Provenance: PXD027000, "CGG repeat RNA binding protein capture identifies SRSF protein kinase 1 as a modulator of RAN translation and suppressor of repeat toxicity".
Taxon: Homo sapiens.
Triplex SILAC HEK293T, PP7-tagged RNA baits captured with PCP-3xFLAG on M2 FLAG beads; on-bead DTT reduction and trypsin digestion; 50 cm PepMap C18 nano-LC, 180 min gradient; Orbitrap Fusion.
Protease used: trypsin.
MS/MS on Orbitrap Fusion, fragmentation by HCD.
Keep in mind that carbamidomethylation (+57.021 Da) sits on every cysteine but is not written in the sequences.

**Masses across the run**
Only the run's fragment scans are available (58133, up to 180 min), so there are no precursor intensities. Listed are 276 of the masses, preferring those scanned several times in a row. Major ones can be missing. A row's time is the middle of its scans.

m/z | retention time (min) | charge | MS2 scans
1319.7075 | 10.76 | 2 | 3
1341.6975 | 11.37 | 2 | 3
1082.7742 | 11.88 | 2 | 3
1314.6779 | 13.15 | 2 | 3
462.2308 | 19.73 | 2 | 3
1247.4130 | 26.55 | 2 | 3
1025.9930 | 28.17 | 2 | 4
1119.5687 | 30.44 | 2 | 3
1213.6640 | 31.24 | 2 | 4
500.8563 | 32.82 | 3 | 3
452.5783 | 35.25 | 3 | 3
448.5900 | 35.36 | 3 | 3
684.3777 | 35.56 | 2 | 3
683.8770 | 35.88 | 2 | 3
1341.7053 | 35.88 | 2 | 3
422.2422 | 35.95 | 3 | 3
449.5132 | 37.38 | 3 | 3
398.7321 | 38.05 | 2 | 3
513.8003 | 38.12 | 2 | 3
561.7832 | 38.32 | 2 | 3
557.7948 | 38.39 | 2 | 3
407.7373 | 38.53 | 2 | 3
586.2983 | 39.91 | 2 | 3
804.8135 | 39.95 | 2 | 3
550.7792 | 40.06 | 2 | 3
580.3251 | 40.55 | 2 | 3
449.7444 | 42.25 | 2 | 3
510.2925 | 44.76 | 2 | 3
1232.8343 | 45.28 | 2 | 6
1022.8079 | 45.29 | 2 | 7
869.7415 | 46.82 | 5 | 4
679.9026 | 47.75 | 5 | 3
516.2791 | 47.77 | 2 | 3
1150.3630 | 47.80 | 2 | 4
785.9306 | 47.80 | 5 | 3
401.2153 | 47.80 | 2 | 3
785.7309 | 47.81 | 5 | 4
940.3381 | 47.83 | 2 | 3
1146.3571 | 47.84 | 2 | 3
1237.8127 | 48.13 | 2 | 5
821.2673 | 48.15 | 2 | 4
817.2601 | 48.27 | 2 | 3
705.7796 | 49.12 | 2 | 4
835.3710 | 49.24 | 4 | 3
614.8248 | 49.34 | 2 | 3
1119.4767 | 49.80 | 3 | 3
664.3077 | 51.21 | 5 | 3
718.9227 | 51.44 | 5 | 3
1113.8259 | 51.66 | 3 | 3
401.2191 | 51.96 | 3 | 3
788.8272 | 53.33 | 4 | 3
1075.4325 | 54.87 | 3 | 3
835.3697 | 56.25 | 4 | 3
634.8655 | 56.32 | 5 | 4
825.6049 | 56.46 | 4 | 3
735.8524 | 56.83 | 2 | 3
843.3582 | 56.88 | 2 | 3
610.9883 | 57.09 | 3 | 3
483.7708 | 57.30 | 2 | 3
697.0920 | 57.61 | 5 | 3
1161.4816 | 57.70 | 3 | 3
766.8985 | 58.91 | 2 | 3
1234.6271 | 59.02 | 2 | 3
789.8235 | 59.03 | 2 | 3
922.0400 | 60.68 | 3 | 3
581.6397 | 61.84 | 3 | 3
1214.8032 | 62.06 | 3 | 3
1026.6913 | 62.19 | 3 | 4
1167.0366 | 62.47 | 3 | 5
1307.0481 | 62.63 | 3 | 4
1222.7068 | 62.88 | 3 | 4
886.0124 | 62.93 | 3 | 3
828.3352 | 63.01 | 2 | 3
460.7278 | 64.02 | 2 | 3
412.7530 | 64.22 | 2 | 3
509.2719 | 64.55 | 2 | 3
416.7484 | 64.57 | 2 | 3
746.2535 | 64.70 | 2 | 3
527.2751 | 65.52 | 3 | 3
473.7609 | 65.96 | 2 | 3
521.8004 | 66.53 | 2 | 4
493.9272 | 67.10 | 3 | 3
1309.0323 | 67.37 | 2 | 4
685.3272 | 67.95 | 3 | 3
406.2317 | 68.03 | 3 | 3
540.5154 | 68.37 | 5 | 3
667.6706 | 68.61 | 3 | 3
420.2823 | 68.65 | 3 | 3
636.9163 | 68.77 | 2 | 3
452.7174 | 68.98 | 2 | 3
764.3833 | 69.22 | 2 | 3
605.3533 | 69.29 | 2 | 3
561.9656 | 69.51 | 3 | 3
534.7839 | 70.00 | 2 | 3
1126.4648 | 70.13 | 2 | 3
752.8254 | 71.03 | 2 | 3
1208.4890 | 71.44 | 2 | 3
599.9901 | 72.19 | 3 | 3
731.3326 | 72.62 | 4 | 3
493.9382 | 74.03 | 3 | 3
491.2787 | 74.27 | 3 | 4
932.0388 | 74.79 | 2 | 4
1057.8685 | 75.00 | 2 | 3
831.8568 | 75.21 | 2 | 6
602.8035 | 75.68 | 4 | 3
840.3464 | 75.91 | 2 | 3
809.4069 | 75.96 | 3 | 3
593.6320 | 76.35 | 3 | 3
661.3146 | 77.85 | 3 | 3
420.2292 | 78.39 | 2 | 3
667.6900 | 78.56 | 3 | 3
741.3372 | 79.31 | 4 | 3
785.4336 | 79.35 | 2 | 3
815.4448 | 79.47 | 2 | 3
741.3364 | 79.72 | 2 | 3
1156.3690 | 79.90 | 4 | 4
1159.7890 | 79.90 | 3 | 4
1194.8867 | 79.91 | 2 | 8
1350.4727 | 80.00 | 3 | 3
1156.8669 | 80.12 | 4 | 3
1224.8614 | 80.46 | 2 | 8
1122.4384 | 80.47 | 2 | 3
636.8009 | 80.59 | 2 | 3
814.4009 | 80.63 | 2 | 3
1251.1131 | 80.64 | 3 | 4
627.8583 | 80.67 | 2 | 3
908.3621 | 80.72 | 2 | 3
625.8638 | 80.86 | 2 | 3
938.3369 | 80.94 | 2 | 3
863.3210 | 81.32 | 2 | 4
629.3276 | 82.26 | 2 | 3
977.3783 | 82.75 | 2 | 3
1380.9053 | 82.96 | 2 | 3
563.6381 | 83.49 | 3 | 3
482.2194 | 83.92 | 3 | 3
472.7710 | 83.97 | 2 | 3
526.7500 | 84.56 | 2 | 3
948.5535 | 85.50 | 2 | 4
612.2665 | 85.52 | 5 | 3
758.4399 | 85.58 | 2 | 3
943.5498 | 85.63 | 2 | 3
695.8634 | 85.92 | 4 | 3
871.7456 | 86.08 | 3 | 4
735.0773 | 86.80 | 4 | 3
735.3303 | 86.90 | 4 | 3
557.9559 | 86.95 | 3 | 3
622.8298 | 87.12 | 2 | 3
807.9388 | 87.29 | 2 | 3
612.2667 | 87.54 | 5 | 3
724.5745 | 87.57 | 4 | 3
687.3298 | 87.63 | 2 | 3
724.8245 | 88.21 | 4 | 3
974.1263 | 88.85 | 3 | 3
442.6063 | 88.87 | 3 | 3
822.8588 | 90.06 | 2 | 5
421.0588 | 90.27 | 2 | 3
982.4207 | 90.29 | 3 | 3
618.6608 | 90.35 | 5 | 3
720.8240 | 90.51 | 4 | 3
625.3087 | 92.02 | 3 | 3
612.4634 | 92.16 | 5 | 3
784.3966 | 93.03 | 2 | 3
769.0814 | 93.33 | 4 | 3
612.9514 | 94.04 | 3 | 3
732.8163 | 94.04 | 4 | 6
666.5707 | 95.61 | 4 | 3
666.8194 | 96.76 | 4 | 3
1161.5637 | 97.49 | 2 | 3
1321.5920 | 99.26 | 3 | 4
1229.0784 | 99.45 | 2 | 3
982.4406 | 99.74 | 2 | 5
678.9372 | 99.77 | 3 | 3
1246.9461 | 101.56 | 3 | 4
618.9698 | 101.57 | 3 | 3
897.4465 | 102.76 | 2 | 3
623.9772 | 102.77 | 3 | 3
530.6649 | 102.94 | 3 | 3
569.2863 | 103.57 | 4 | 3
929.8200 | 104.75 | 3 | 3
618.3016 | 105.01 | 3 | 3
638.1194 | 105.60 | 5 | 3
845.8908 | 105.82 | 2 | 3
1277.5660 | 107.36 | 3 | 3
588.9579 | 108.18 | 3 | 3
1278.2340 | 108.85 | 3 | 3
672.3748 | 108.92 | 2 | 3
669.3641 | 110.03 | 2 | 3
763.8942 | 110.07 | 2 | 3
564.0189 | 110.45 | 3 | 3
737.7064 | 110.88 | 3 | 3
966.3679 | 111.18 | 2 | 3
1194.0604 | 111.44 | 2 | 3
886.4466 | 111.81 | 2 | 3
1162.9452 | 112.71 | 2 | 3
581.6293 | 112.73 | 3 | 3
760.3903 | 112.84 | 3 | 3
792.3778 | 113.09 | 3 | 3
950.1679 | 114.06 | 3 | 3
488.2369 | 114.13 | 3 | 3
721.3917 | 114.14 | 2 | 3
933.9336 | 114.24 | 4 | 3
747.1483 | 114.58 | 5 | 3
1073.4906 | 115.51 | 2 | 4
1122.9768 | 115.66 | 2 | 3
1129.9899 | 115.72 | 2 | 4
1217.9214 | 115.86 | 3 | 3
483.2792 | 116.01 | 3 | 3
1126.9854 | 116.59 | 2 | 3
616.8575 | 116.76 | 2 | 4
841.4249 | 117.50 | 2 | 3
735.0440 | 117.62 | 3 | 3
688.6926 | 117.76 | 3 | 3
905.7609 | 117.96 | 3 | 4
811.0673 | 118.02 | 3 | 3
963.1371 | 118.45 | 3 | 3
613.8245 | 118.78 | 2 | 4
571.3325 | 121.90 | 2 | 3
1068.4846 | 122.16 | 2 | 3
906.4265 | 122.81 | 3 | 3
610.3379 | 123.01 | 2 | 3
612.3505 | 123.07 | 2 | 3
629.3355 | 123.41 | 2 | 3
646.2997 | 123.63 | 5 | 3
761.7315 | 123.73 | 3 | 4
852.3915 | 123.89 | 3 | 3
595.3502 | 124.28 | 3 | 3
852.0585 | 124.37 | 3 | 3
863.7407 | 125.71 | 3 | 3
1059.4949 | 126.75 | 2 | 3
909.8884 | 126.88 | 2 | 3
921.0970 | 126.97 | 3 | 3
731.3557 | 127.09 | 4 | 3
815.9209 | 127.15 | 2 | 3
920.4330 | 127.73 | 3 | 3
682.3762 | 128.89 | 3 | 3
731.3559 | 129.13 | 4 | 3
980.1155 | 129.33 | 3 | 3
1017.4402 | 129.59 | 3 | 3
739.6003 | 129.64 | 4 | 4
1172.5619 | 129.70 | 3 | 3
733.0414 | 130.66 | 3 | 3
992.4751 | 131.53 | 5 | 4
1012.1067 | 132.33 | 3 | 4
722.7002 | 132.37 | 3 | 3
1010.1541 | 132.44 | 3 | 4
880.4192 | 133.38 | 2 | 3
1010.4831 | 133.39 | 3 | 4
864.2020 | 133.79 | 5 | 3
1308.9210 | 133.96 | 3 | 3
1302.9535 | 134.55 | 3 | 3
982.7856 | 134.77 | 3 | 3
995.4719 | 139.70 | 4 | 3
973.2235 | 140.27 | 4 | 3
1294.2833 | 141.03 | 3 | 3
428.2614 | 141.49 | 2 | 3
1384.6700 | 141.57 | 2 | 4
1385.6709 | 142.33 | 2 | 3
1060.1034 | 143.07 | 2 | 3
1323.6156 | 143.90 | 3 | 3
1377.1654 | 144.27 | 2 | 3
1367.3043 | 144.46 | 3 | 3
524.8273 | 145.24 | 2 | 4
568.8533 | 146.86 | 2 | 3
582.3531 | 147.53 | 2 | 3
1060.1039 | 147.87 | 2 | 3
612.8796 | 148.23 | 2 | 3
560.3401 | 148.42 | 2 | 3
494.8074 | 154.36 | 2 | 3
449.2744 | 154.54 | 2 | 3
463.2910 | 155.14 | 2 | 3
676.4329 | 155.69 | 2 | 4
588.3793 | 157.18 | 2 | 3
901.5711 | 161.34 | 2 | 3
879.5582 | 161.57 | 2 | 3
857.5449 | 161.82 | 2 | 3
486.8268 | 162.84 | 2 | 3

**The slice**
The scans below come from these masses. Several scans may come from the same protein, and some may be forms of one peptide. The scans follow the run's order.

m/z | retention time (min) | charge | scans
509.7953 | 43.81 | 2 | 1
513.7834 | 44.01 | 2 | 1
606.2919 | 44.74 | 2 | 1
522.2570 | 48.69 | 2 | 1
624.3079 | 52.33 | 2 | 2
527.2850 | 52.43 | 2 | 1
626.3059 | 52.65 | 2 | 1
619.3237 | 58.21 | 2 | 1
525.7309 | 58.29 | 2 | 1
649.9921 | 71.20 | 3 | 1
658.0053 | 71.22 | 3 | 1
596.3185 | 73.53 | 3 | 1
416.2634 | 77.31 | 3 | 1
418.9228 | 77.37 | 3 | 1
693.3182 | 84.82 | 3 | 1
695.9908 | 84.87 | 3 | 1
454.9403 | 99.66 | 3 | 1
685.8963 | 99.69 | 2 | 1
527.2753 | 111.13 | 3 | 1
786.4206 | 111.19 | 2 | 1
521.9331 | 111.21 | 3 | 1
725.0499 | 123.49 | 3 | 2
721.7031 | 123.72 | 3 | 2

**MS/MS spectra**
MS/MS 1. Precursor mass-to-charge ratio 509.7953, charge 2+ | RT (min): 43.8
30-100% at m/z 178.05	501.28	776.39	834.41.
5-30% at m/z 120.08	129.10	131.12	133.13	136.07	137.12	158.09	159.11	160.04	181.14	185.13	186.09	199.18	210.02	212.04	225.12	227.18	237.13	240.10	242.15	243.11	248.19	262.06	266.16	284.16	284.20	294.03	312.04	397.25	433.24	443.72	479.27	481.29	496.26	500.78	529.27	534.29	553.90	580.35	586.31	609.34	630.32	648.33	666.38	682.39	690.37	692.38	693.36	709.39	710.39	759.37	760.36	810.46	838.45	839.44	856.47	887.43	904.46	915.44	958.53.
Best hit: R[Label:13C(6)]FEGLTQR[Label:13C(6)]
How sure: 99%
Peak annotations:
y1 181.14
y5 580.35
y6 709.39
y7 856.47
b4 496.26
b5 609.34
b6 710.39
b7 838.45
y7-NH3 839.44
b6-H2O 692.38
b6-NH3 693.36
a6 682.39
a7 810.46
parent-NH3²⁺ 501.28
imm F 120.08

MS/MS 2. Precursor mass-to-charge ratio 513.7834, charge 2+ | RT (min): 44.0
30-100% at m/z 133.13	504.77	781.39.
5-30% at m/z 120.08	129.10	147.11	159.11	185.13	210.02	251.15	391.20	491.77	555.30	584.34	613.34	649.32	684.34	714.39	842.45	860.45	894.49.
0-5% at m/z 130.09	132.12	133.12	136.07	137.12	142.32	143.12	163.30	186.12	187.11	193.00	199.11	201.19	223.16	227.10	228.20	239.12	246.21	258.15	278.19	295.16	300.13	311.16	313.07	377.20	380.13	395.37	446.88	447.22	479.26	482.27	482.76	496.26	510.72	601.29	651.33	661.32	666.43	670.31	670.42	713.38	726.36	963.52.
Best hit: R[Label:13C(6)15N(4)]FEGLTQR[Label:13C(6)15N(4)]
How sure: 85%
Peak annotations:
y1 185.13
y5 584.34
y6 713.38
y7 860.45
b5 613.34
b6 714.39
b7 842.45
parent-H2O²⁺ 504.77
imm F 120.08

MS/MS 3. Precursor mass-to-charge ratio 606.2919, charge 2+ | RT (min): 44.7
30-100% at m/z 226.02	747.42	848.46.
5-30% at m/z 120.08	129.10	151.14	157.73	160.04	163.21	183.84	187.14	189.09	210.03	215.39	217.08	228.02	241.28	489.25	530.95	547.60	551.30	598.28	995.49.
Best hit: SEM[Oxidation]TPEELQK[Label:2H(4)]
How sure: 75%
Peak annotations:
y1 151.14
y6 747.42
y7 848.46
y8 995.49
b2 217.08
a2 189.09

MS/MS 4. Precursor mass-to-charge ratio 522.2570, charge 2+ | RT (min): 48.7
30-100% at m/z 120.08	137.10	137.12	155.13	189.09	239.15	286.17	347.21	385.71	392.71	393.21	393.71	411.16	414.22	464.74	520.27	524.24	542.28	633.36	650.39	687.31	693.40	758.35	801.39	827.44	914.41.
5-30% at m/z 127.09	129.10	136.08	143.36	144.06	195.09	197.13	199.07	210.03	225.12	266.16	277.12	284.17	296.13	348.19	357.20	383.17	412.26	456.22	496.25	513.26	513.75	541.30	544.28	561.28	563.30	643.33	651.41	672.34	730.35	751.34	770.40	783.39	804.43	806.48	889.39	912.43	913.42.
Best hit: DTGHIYAMK[Label:13C(6)15N(2)]
How sure: 99%
Peak annotations:
y1 155.13
y2 286.17
y3 357.20
y4 520.27
y5 633.36
y6²⁺ 385.71
y7 827.44
y7²⁺ 414.22
y8²⁺ 464.74
b4 411.16
b5 524.24
b6 687.31
b7 758.35
b8 889.39
y1-H2O 137.12
b2-H2O 199.07
a2 189.09
a4 383.17
a7 730.35
parent-H2O²⁺ 513.26
parent-NH3²⁺ 513.75
GH internal 195.09
TGH internal 296.13
IYA internal 348.19
imm Y 136.08

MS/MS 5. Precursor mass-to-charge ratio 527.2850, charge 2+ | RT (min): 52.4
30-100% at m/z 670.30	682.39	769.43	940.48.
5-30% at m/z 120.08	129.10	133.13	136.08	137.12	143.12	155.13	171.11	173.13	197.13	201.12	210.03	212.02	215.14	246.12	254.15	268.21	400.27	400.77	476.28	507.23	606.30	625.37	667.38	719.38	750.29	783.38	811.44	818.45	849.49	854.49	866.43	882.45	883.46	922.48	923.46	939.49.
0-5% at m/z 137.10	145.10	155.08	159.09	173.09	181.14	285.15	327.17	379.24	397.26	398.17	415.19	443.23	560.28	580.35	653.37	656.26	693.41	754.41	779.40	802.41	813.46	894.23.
Best hit: IGNSGVEEIK[Label:13C(6)15N(2)]
How sure: 99%
Peak annotations:
y1 155.13
y2 268.21
y3 397.26
y5 625.37
y6 682.39
y7 769.43
y8 883.46
y9 940.48
b2 171.11
b3 285.15
y1-H2O 137.12
y3-H2O 379.24
y8-NH3 866.43
y9-H2O 922.48
y9-NH3 923.46
a2 143.12

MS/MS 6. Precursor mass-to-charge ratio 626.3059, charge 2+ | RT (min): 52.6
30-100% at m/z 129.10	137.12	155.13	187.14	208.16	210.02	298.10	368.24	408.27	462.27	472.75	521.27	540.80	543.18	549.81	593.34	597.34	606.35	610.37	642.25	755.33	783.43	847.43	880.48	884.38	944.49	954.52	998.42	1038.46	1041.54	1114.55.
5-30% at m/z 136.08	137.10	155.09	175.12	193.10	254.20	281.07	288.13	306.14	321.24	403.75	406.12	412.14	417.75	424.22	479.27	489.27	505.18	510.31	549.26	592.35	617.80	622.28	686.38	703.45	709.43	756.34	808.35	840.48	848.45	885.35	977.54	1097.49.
Best hit: HCNMVLENVK[Label:13C(6)15N(2)]
How sure: 99%
Peak annotations:
y1 155.13
y2 254.20
y3 368.24
y5 610.37
y6 709.43
y7 840.48
y8 954.52
y9 1114.55
b2 298.10
b3 412.14
b4 543.18
b5 642.25
b6 755.33
b7 884.38
b8 998.42
b9 1097.49
y1-H2O 137.12
y4-H2O 479.27
y5-H2O 592.35
y5-NH3 593.34
y9-NH3²⁺ 549.26
parent-NH3²⁺ 617.80
CNM internal 406.12

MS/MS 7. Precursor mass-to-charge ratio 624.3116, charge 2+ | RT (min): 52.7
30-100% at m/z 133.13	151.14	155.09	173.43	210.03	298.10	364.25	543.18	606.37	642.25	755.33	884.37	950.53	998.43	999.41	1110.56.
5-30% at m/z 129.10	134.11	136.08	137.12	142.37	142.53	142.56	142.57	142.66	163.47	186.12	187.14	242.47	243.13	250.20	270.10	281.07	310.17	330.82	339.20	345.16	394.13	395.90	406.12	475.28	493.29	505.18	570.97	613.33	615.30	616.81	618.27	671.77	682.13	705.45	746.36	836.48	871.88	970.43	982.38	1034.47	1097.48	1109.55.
Against scan 6, this peptide measures about 3.99 Da lighter. Shared peaks include scan 6's b2, b4, b5, b6, b7, b8 and b9. Moved by the same mass: that scan's y1 to 151.14, y2 to 250.20, y3 to 364.25, y5 to 606.37, y6 to 705.45.
Best hit: HCNMVLENVK[Label:2H(4)]
How sure: 99%
Peak annotations:
y1 151.14
y2 250.20
y3 364.25
y4 493.29
y5 606.37
y6 705.45
y7 836.48
y8 950.53
y9 1110.56
b2 298.10
b4 543.18
b5 642.25
b6 755.33
b7 884.37
b8 998.43
b9 1097.48
y1-H2O 133.13
y1-NH3 134.11
y4-H2O 475.28
b3-H2O 394.13
a2 270.10
a8 970.43
parent-H2O²⁺ 615.30
LE internal 243.13
CNM internal 406.12

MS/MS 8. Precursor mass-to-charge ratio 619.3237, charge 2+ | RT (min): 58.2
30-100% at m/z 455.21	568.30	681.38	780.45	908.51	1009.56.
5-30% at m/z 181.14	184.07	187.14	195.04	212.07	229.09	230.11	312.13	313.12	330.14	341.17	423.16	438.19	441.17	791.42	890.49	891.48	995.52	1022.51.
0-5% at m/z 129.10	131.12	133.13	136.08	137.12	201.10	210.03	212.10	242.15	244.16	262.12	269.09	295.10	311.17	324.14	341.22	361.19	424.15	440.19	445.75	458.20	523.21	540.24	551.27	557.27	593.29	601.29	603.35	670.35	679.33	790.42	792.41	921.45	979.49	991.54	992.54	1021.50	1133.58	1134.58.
Best hit: NNTQVLINCR[Label:13C(6)]
How sure: 99%
Peak annotations:
y1 181.14
y2 341.17
y3 455.21
y4 568.30
y5 681.38
y6 780.45
y7 908.51
y8 1009.56
b2 229.09
b3 330.14
b4 458.20
b5 557.27
b6 670.35
y2-NH3 324.14
y3-NH3 438.19
y4-NH3 551.27
y7-NH3 891.48
y8-H2O 991.54
y8-NH3 992.54
b2-NH3 212.07
b3-H2O 312.13
b3-NH3 313.12
b4-H2O 440.19
b4-NH3 441.17
b5-NH3 540.24
a2 201.10
TQ-H2O internal 212.10
TQ internal 230.11
QVL internal 341.22

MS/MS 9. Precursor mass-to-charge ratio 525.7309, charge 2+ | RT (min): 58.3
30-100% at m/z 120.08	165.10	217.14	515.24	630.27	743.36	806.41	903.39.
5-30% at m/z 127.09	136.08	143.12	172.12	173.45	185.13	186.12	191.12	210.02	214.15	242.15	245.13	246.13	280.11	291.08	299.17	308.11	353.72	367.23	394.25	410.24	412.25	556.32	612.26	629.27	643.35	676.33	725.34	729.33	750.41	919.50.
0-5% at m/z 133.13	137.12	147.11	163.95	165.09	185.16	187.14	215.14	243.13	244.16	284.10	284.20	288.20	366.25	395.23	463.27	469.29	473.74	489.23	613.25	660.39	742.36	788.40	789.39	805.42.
Best hit: FCIDSENR[Label:13C(6)15N(4)]
How sure: 99%
Peak annotations:
y1 185.13
y2 299.17
y4 515.24
y5 630.27
y6 743.36
y7 903.39
b2 308.11
y5-H2O 612.26
y5-NH3 613.25
y6-H2O 725.34
a2 280.11
imm F 120.08

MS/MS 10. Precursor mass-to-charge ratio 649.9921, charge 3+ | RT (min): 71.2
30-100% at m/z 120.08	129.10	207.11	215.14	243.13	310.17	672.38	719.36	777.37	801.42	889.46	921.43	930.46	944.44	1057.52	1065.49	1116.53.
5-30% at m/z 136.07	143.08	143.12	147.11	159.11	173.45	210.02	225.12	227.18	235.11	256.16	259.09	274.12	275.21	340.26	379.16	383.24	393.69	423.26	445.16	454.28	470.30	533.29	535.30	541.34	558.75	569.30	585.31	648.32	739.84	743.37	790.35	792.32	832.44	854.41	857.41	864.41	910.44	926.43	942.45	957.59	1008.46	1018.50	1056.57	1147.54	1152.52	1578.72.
Best hit: KLEVAMEEEGLADEEKK
How sure: 99%
Peak annotations:
y1 147.11
y2 275.21
y4 533.29
y5 648.32
y6 719.36
y7 832.44
y8 889.46
y9 1018.50
y10 1147.54
y13²⁺ 739.84
y16²⁺ 910.44
b4 470.30
b5 541.34
b6 672.38
b7 801.42
b8 930.46
b10 1116.53
y1-H2O 129.10
EEEG internal 445.16

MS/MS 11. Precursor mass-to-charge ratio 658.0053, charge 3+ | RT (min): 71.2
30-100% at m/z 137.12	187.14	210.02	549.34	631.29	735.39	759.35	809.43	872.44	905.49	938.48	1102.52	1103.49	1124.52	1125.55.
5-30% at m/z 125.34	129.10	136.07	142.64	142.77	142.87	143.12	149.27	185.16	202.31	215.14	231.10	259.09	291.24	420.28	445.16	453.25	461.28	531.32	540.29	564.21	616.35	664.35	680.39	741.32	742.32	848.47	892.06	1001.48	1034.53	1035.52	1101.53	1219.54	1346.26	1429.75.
Best hit: K[Label:13C(6)15N(2)]LEVAMEEEGLADEEK[Label:13C(6)15N(2)]K[Label:13C(6)15N(2)]
How sure: 99%
Peak annotations:
y2 291.24
y3 420.28
y5 664.35
y6 735.39
y7 848.47
y8 905.49
y8²⁺ 453.25
y9 1034.53
b5 549.34
b6 680.39
b7 809.43
b8 938.48
b10 1124.52
y1-H2O 137.12
y4-H2O 531.32
b4-NH3 461.28

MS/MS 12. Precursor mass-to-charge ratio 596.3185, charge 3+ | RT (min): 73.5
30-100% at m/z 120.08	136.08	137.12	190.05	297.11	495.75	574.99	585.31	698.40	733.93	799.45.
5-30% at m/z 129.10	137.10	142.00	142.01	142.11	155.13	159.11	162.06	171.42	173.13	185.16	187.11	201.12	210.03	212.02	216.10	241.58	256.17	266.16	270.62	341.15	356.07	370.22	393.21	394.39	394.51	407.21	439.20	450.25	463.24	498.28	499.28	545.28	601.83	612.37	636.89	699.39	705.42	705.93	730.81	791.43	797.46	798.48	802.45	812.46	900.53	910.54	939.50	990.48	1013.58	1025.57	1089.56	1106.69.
Best hit: none found

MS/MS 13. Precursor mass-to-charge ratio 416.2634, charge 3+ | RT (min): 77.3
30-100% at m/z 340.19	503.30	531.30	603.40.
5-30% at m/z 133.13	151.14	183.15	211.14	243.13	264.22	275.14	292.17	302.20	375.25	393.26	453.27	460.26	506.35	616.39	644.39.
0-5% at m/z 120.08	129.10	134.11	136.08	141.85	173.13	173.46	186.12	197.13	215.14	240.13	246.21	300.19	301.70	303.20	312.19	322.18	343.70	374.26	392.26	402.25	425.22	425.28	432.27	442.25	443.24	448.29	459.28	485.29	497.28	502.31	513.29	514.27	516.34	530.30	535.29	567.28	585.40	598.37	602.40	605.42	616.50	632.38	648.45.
Best hit: ER[Label:13C(6)]PAAIPIEIK[Label:2H(4)]
How sure: 99%
Peak annotations:
y1 151.14
y2 264.22
y3 393.26
y4 506.35
y5 603.40
y5²⁺ 302.20
b2 292.17
b4 460.26
b5 531.30
b6 644.39
y1-H2O 133.13
y1-NH3 134.11
y2-H2O 246.21
y3-H2O 375.25
b2-NH3 275.14
b4-H2O 442.25
b5-H2O 513.29
b5-NH3 514.27
a4 432.27
a5 503.30
a6 616.39
IP-CO internal 183.15
IP internal 211.14
IE-CO internal 215.14
PAA internal 240.13
IE internal 243.13
PIE-H2O internal 322.18
PIE internal 340.19
R[Label:13C(6)]PAA internal 402.25
IPIE internal 453.27

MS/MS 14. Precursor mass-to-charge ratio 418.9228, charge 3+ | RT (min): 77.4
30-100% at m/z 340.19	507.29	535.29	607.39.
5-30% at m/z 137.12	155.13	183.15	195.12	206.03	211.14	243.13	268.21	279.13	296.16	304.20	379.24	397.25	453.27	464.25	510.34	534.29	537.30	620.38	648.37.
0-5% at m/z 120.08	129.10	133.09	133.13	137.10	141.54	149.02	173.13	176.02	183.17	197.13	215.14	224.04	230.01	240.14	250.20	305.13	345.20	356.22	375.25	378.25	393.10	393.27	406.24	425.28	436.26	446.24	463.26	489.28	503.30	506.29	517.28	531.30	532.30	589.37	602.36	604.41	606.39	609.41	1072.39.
Best hit: ER[Label:13C(6)15N(4)]PAAIPIEIK[Label:13C(6)15N(2)]
How sure: 99%
Peak annotations:
y1 155.13
y2 268.21
y3 397.25
y4 510.34
y5 607.39
y5²⁺ 304.20
b2 296.16
b4 464.25
b5 535.29
b6 648.37
y1-H2O 137.12
y2-H2O 250.20
y3-H2O 379.24
b2-NH3 279.13
b4-H2O 446.24
b5-H2O 517.28
a4 436.26
a5 507.29
a6 620.38
IP-CO internal 183.15
IP internal 211.14
IE-CO internal 215.14
PAA internal 240.14
IE internal 243.13
PIE internal 340.19
IEI internal 356.22
R[Label:13C(6)15N(4)]PAA internal 406.24
IPIE internal 453.27

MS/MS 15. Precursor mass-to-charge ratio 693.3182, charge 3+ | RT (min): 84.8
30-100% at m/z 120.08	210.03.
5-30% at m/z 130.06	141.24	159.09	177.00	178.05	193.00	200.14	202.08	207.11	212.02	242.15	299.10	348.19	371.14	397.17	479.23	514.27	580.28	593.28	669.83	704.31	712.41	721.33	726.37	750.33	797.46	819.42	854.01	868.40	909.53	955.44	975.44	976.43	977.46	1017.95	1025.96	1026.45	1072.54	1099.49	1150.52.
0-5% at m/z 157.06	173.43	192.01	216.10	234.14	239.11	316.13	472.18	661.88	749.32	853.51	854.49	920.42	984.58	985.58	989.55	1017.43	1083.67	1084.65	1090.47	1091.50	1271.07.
Best hit: NLTHNPPSDFSFQNMNSK
How sure: 99%
Peak annotations:
y2 234.14
y3 348.19
y4 479.23
y5 593.28
y6 721.33
y7 868.40
y8 955.44
b5 580.28
y6-NH3 704.31
a2 200.14
PPSD internal 397.17
imm F 120.08

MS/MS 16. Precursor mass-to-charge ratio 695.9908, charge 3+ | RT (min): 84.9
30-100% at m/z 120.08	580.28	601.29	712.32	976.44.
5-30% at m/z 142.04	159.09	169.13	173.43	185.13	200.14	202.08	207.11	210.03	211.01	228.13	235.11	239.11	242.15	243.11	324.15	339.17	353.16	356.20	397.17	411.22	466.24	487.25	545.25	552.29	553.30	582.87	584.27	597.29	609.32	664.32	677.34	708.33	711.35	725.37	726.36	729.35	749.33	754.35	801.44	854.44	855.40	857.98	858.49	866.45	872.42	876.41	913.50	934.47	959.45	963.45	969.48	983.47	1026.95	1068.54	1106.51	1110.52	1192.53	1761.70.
Against scan 15, the neutral mass is about 8.02 Da heavier. Recurring here: scan 15's b5. Shifted by that mass: scan 15's y3 to 356.20, y4 to 487.25, y5 to 601.29, y6 to 729.35, y7 to 876.41.
Best hit: NLTHNPPSDFSFQNMNSK[Label:13C(6)15N(2)]
How sure: 99%
Peak annotations:
y3 356.20
y4 487.25
y5 601.29
y6 729.35
y7 876.41
y8 963.45
y9 1110.52
b2 228.13
b4 466.24
b5 580.28
b6 677.34
b6²⁺ 339.17
b9 976.44
y5-NH3 584.27
y6-H2O 711.35
y6-NH3 712.32
b10-NH3 1106.51
b11-H2O 1192.53
a2 200.14
a5 552.29
NS internal 202.08
FS-CO internal 207.11
FS internal 235.11
TH internal 239.11
QN internal 243.11
THN internal 353.16
PPSD internal 397.17
imm F 120.08

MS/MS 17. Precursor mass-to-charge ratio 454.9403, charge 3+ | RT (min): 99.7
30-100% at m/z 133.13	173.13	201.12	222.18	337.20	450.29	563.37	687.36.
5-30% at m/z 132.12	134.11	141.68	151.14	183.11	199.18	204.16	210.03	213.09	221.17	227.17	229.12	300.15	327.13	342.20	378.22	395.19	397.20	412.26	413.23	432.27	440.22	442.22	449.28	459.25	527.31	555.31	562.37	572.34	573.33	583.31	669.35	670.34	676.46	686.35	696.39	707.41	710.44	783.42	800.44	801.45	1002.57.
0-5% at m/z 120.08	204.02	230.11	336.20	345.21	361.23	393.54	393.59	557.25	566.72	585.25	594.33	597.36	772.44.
Best hit: DIK[Label:2H(4)]PDNLLLDAK[Label:2H(4)]
How sure: 99%
Peak annotations:
y1 151.14
y2 222.18
y3 337.20
y4 450.29
y5 563.37
y6 676.46
y9 1002.57
b2 229.12
b3 361.23
b6 687.36
b7 800.44
y1-H2O 133.13
y1-NH3 134.11
y2-H2O 204.16
y4-H2O 432.27
b5-H2O 555.31
b6-H2O 669.35
b6-NH3 670.34
b7-NH3 783.42
a2 201.12
LL-CO internal 199.18
PD internal 213.09
LL internal 227.17
LDA internal 300.15
PDN internal 327.13
LLD internal 342.20
K[Label:2H(4)]PD internal 345.21
PDNL internal 440.22
K[Label:2H(4)]PDN internal 459.25

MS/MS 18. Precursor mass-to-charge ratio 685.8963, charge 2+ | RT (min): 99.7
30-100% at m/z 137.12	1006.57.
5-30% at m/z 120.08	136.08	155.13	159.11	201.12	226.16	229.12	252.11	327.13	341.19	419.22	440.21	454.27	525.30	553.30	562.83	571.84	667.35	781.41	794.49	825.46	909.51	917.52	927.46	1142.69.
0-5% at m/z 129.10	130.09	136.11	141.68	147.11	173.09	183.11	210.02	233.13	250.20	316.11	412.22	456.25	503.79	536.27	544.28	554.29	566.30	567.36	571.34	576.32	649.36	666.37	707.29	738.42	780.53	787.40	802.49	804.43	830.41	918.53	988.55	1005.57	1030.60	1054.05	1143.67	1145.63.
Best hit: DIK[Label:13C(6)15N(2)]PDNLLLDAK[Label:13C(6)15N(2)]
How sure: 99%
Peak annotations:
y1 155.13
y2 226.16
y3 341.19
y4 454.27
y5 567.36
y7 794.49
y8 909.51
y9 1006.57
y9²⁺ 503.79
y10²⁺ 571.84
b2 229.12
b7 804.43
b8 917.52
b9 1030.60
b10 1145.63
y1-H2O 137.12
y9-H2O 988.55
y10-H2O²⁺ 562.83
b7-NH3 787.40
a2 201.12
IK[Label:13C(6)15N(2)] internal 250.20
PDN internal 327.13
PDNL internal 440.21
PDNLL internal 553.30

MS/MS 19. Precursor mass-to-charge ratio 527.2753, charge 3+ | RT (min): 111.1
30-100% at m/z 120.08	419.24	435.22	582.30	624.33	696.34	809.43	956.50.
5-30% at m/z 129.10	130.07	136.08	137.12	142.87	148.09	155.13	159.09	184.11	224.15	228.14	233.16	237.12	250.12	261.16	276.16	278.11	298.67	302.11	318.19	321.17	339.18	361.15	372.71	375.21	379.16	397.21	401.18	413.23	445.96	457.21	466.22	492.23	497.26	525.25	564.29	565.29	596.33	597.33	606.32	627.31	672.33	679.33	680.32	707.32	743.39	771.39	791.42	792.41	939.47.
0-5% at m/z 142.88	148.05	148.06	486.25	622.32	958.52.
Best hit: SK[Label:13C(6)15N(2)]DWVFLNYTYK[Label:13C(6)15N(2)]
How sure: 99%
Peak annotations:
y1 155.13
y2 318.19
y3 419.24
y4 582.30
y5 696.34
y6 809.43
y7 956.50
b2 224.15
b3 339.18
b4 525.25
b5 624.33
b6 771.39
y1-H2O 137.12
y4-H2O 564.29
y6-H2O 791.42
y7-NH3 939.47
b3-H2O 321.17
b5-H2O 606.32
a4 497.26
a6 743.39
LN internal 228.14
FL-CO internal 233.16
NY-CO internal 250.12
FL internal 261.16
NY internal 278.11
DW internal 302.11
NYT-H2O internal 361.15
NYT internal 379.16
DWV internal 401.18
imm F 120.08
imm Y 136.08
imm W 159.09

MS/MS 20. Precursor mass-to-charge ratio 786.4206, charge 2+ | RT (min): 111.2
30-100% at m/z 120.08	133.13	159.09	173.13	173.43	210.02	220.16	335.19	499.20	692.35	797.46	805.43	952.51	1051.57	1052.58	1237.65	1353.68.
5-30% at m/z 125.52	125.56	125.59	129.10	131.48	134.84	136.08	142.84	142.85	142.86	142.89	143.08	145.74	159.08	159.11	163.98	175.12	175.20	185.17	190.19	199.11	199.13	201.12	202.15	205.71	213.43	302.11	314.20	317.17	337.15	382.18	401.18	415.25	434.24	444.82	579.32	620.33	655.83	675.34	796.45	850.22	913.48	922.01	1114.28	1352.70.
Best hit: SK[Label:2H(4)]DWVFLNYTYK[Label:2H(4)]
How sure: 99%
Peak annotations:
y2 314.20
y3 415.25
y5 692.35
y6 805.43
y7 952.51
y8 1051.57
y9 1237.65
y10 1352.70
b2 220.16
b3 335.19
b5 620.33
y1-H2O 133.13
y5-NH3 675.34
b2-H2O 202.15
b3-H2O 317.17
DWV internal 401.18
imm F 120.08
imm Y 136.08
imm W 159.09

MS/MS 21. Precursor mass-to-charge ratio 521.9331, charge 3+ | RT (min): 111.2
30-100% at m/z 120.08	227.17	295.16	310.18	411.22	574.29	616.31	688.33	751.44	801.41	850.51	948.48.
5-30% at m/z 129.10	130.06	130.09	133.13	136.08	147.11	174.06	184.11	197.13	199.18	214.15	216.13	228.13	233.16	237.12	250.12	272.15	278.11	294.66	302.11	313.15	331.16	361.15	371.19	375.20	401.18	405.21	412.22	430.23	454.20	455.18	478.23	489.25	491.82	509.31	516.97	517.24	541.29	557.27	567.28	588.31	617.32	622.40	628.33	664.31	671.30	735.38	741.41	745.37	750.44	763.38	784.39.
Best hit: SKDWVFLNYTYK
How sure: 99%
Peak annotations:
y1 147.11
y2 310.18
y3 411.22
y4 574.29
y5 688.33
y6 801.41
y7 948.48
y9²⁺ 617.32
b2 216.13
b3 331.16
b4 517.24
b5 616.31
b6 763.38
y1-H2O 129.10
y1-NH3 130.09
y5-NH3 671.30
y6-NH3 784.39
b3-H2O 313.15
b4-H2O²⁺ 250.12
b6-H2O 745.37
a4 489.25
a5 588.31
a6 735.38
LN internal 228.13
NY internal 278.11
DW internal 302.11
FLN internal 375.20
DWV internal 401.18
imm F 120.08
imm Y 136.08

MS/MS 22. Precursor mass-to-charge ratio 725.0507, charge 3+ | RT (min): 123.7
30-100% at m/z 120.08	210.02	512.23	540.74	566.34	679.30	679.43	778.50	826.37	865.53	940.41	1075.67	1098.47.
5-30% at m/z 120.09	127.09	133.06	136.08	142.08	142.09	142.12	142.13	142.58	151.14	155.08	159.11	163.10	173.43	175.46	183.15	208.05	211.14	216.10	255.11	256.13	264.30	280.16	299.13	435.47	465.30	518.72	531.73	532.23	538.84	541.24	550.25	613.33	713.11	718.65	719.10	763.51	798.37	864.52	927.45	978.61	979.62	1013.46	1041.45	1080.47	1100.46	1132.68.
Best hit: R[Label:13C(6)]EEEEFNTGPLSVLTQSVK[Label:2H(4)]
How sure: 99%
Peak annotations:
y1 151.14
y4 465.30
y5 566.34
y6 679.43
y7 778.50
y8 865.53
y9 978.61
y10 1075.67
y11 1132.68
b4 550.25
b5 679.30
b6 826.37
b7 940.41
b8 1041.45
b9 1098.47
b8-H2O²⁺ 512.23
b9-H2O 1080.47
b9-H2O²⁺ 540.74
a6 798.37
a8 1013.46
GP-CO internal 127.09
GP internal 155.08
PL-CO internal 183.15
PL internal 211.14
NT internal 216.10
TGP internal 256.13
imm F 120.08

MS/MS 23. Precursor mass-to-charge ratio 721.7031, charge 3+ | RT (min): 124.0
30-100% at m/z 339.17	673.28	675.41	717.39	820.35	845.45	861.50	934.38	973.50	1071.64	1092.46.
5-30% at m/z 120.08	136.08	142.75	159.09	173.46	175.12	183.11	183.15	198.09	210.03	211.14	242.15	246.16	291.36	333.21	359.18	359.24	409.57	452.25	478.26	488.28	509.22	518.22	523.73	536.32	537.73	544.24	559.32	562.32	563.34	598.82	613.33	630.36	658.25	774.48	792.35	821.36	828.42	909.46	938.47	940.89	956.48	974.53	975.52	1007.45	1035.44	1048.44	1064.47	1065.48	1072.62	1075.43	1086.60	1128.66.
Best hit: REEEEFNTGPLSVLTQSVK
How sure: 99%
Peak annotations:
y3 333.21
y5 562.32
y6 675.41
y7 774.48
y8 861.50
y10 1071.64
y10²⁺ 536.32
y11 1128.66
b4 544.24
b5 673.28
b6 820.35
b7 934.38
b8 1035.44
b8²⁺ 518.22
b9 1092.46
b8-H2O²⁺ 509.22
b9-NH3 1075.43
b9-H2O²⁺ 537.73
a6 792.35
a8 1007.45
a9 1064.47
imm F 120.08

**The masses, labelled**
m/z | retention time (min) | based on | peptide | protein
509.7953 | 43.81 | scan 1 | R[Label:13C(6)]FEGLTQR[Label:13C(6)] | STK38L
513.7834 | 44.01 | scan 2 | R[Label:13C(6)15N(4)]FEGLTQR[Label:13C(6)15N(4)] | STK38L
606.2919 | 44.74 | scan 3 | SEM[Oxidation]TPEELQK[Label:2H(4)] (uncertain) | SNRPD2, if the peptide is right
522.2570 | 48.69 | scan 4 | DTGHIYAMK[Label:13C(6)15N(2)] | STK38L
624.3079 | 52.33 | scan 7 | HCNMVLENVK[Label:2H(4)] | SNRPD2
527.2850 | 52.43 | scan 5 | IGNSGVEEIK[Label:13C(6)15N(2)] | STK38L
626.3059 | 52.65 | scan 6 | HCNMVLENVK[Label:13C(6)15N(2)] | SNRPD2
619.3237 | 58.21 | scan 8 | NNTQVLINCR[Label:13C(6)] | SNRPD2
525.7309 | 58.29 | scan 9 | FCIDSENR[Label:13C(6)15N(4)] | STK38L
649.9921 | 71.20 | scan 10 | KLEVAMEEEGLADEEKK | STK38L
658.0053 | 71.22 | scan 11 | K[Label:13C(6)15N(2)]LEVAMEEEGLADEEK[Label:13C(6)15N(2)]K[Label:13C(6)15N(2)] | STK38L
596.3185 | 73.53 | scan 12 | unassigned | -
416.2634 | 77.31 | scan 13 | ER[Label:13C(6)]PAAIPIEIK[Label:2H(4)] | STK38L
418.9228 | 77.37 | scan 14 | ER[Label:13C(6)15N(4)]PAAIPIEIK[Label:13C(6)15N(2)] | STK38L
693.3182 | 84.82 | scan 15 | NLTHNPPSDFSFQNMNSK | STK38L
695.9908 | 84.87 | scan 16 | NLTHNPPSDFSFQNMNSK[Label:13C(6)15N(2)] | STK38L
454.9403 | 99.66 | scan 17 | DIK[Label:2H(4)]PDNLLLDAK[Label:2H(4)] | STK38L
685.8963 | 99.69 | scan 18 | DIK[Label:13C(6)15N(2)]PDNLLLDAK[Label:13C(6)15N(2)] | STK38L
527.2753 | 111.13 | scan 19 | SK[Label:13C(6)15N(2)]DWVFLNYTYK[Label:13C(6)15N(2)] | STK38L
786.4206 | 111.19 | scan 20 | SK[Label:2H(4)]DWVFLNYTYK[Label:2H(4)] | STK38L
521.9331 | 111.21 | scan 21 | SKDWVFLNYTYK | STK38L
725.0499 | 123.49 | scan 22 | R[Label:13C(6)]EEEEFNTGPLSVLTQSVK[Label:2H(4)] | SNRPD2
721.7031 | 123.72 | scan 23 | REEEEFNTGPLSVLTQSVK | SNRPD2

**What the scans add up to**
- Scans 1, 2, 4, 5, 9, 10, 11, 13, 14, 15, 16, 17, 18, 19, 20 and 21: 9 peptides of Serine/threonine-protein kinase 38-like (STK38L, Q9Y2H1). These scans cover residues 48-64, 111-119, 213-224, 249-266, 361-378, 393-403 and 433-452 of its 464 residues.
- Scans 6, 7, 8, 22 and 23: 3 peptides of Small nuclear ribonucleoprotein Sm D2 (SNRPD2, P62316). These scans cover residues 19-47 and 62-71 of its 118 residues. Scan 3 may belong here too.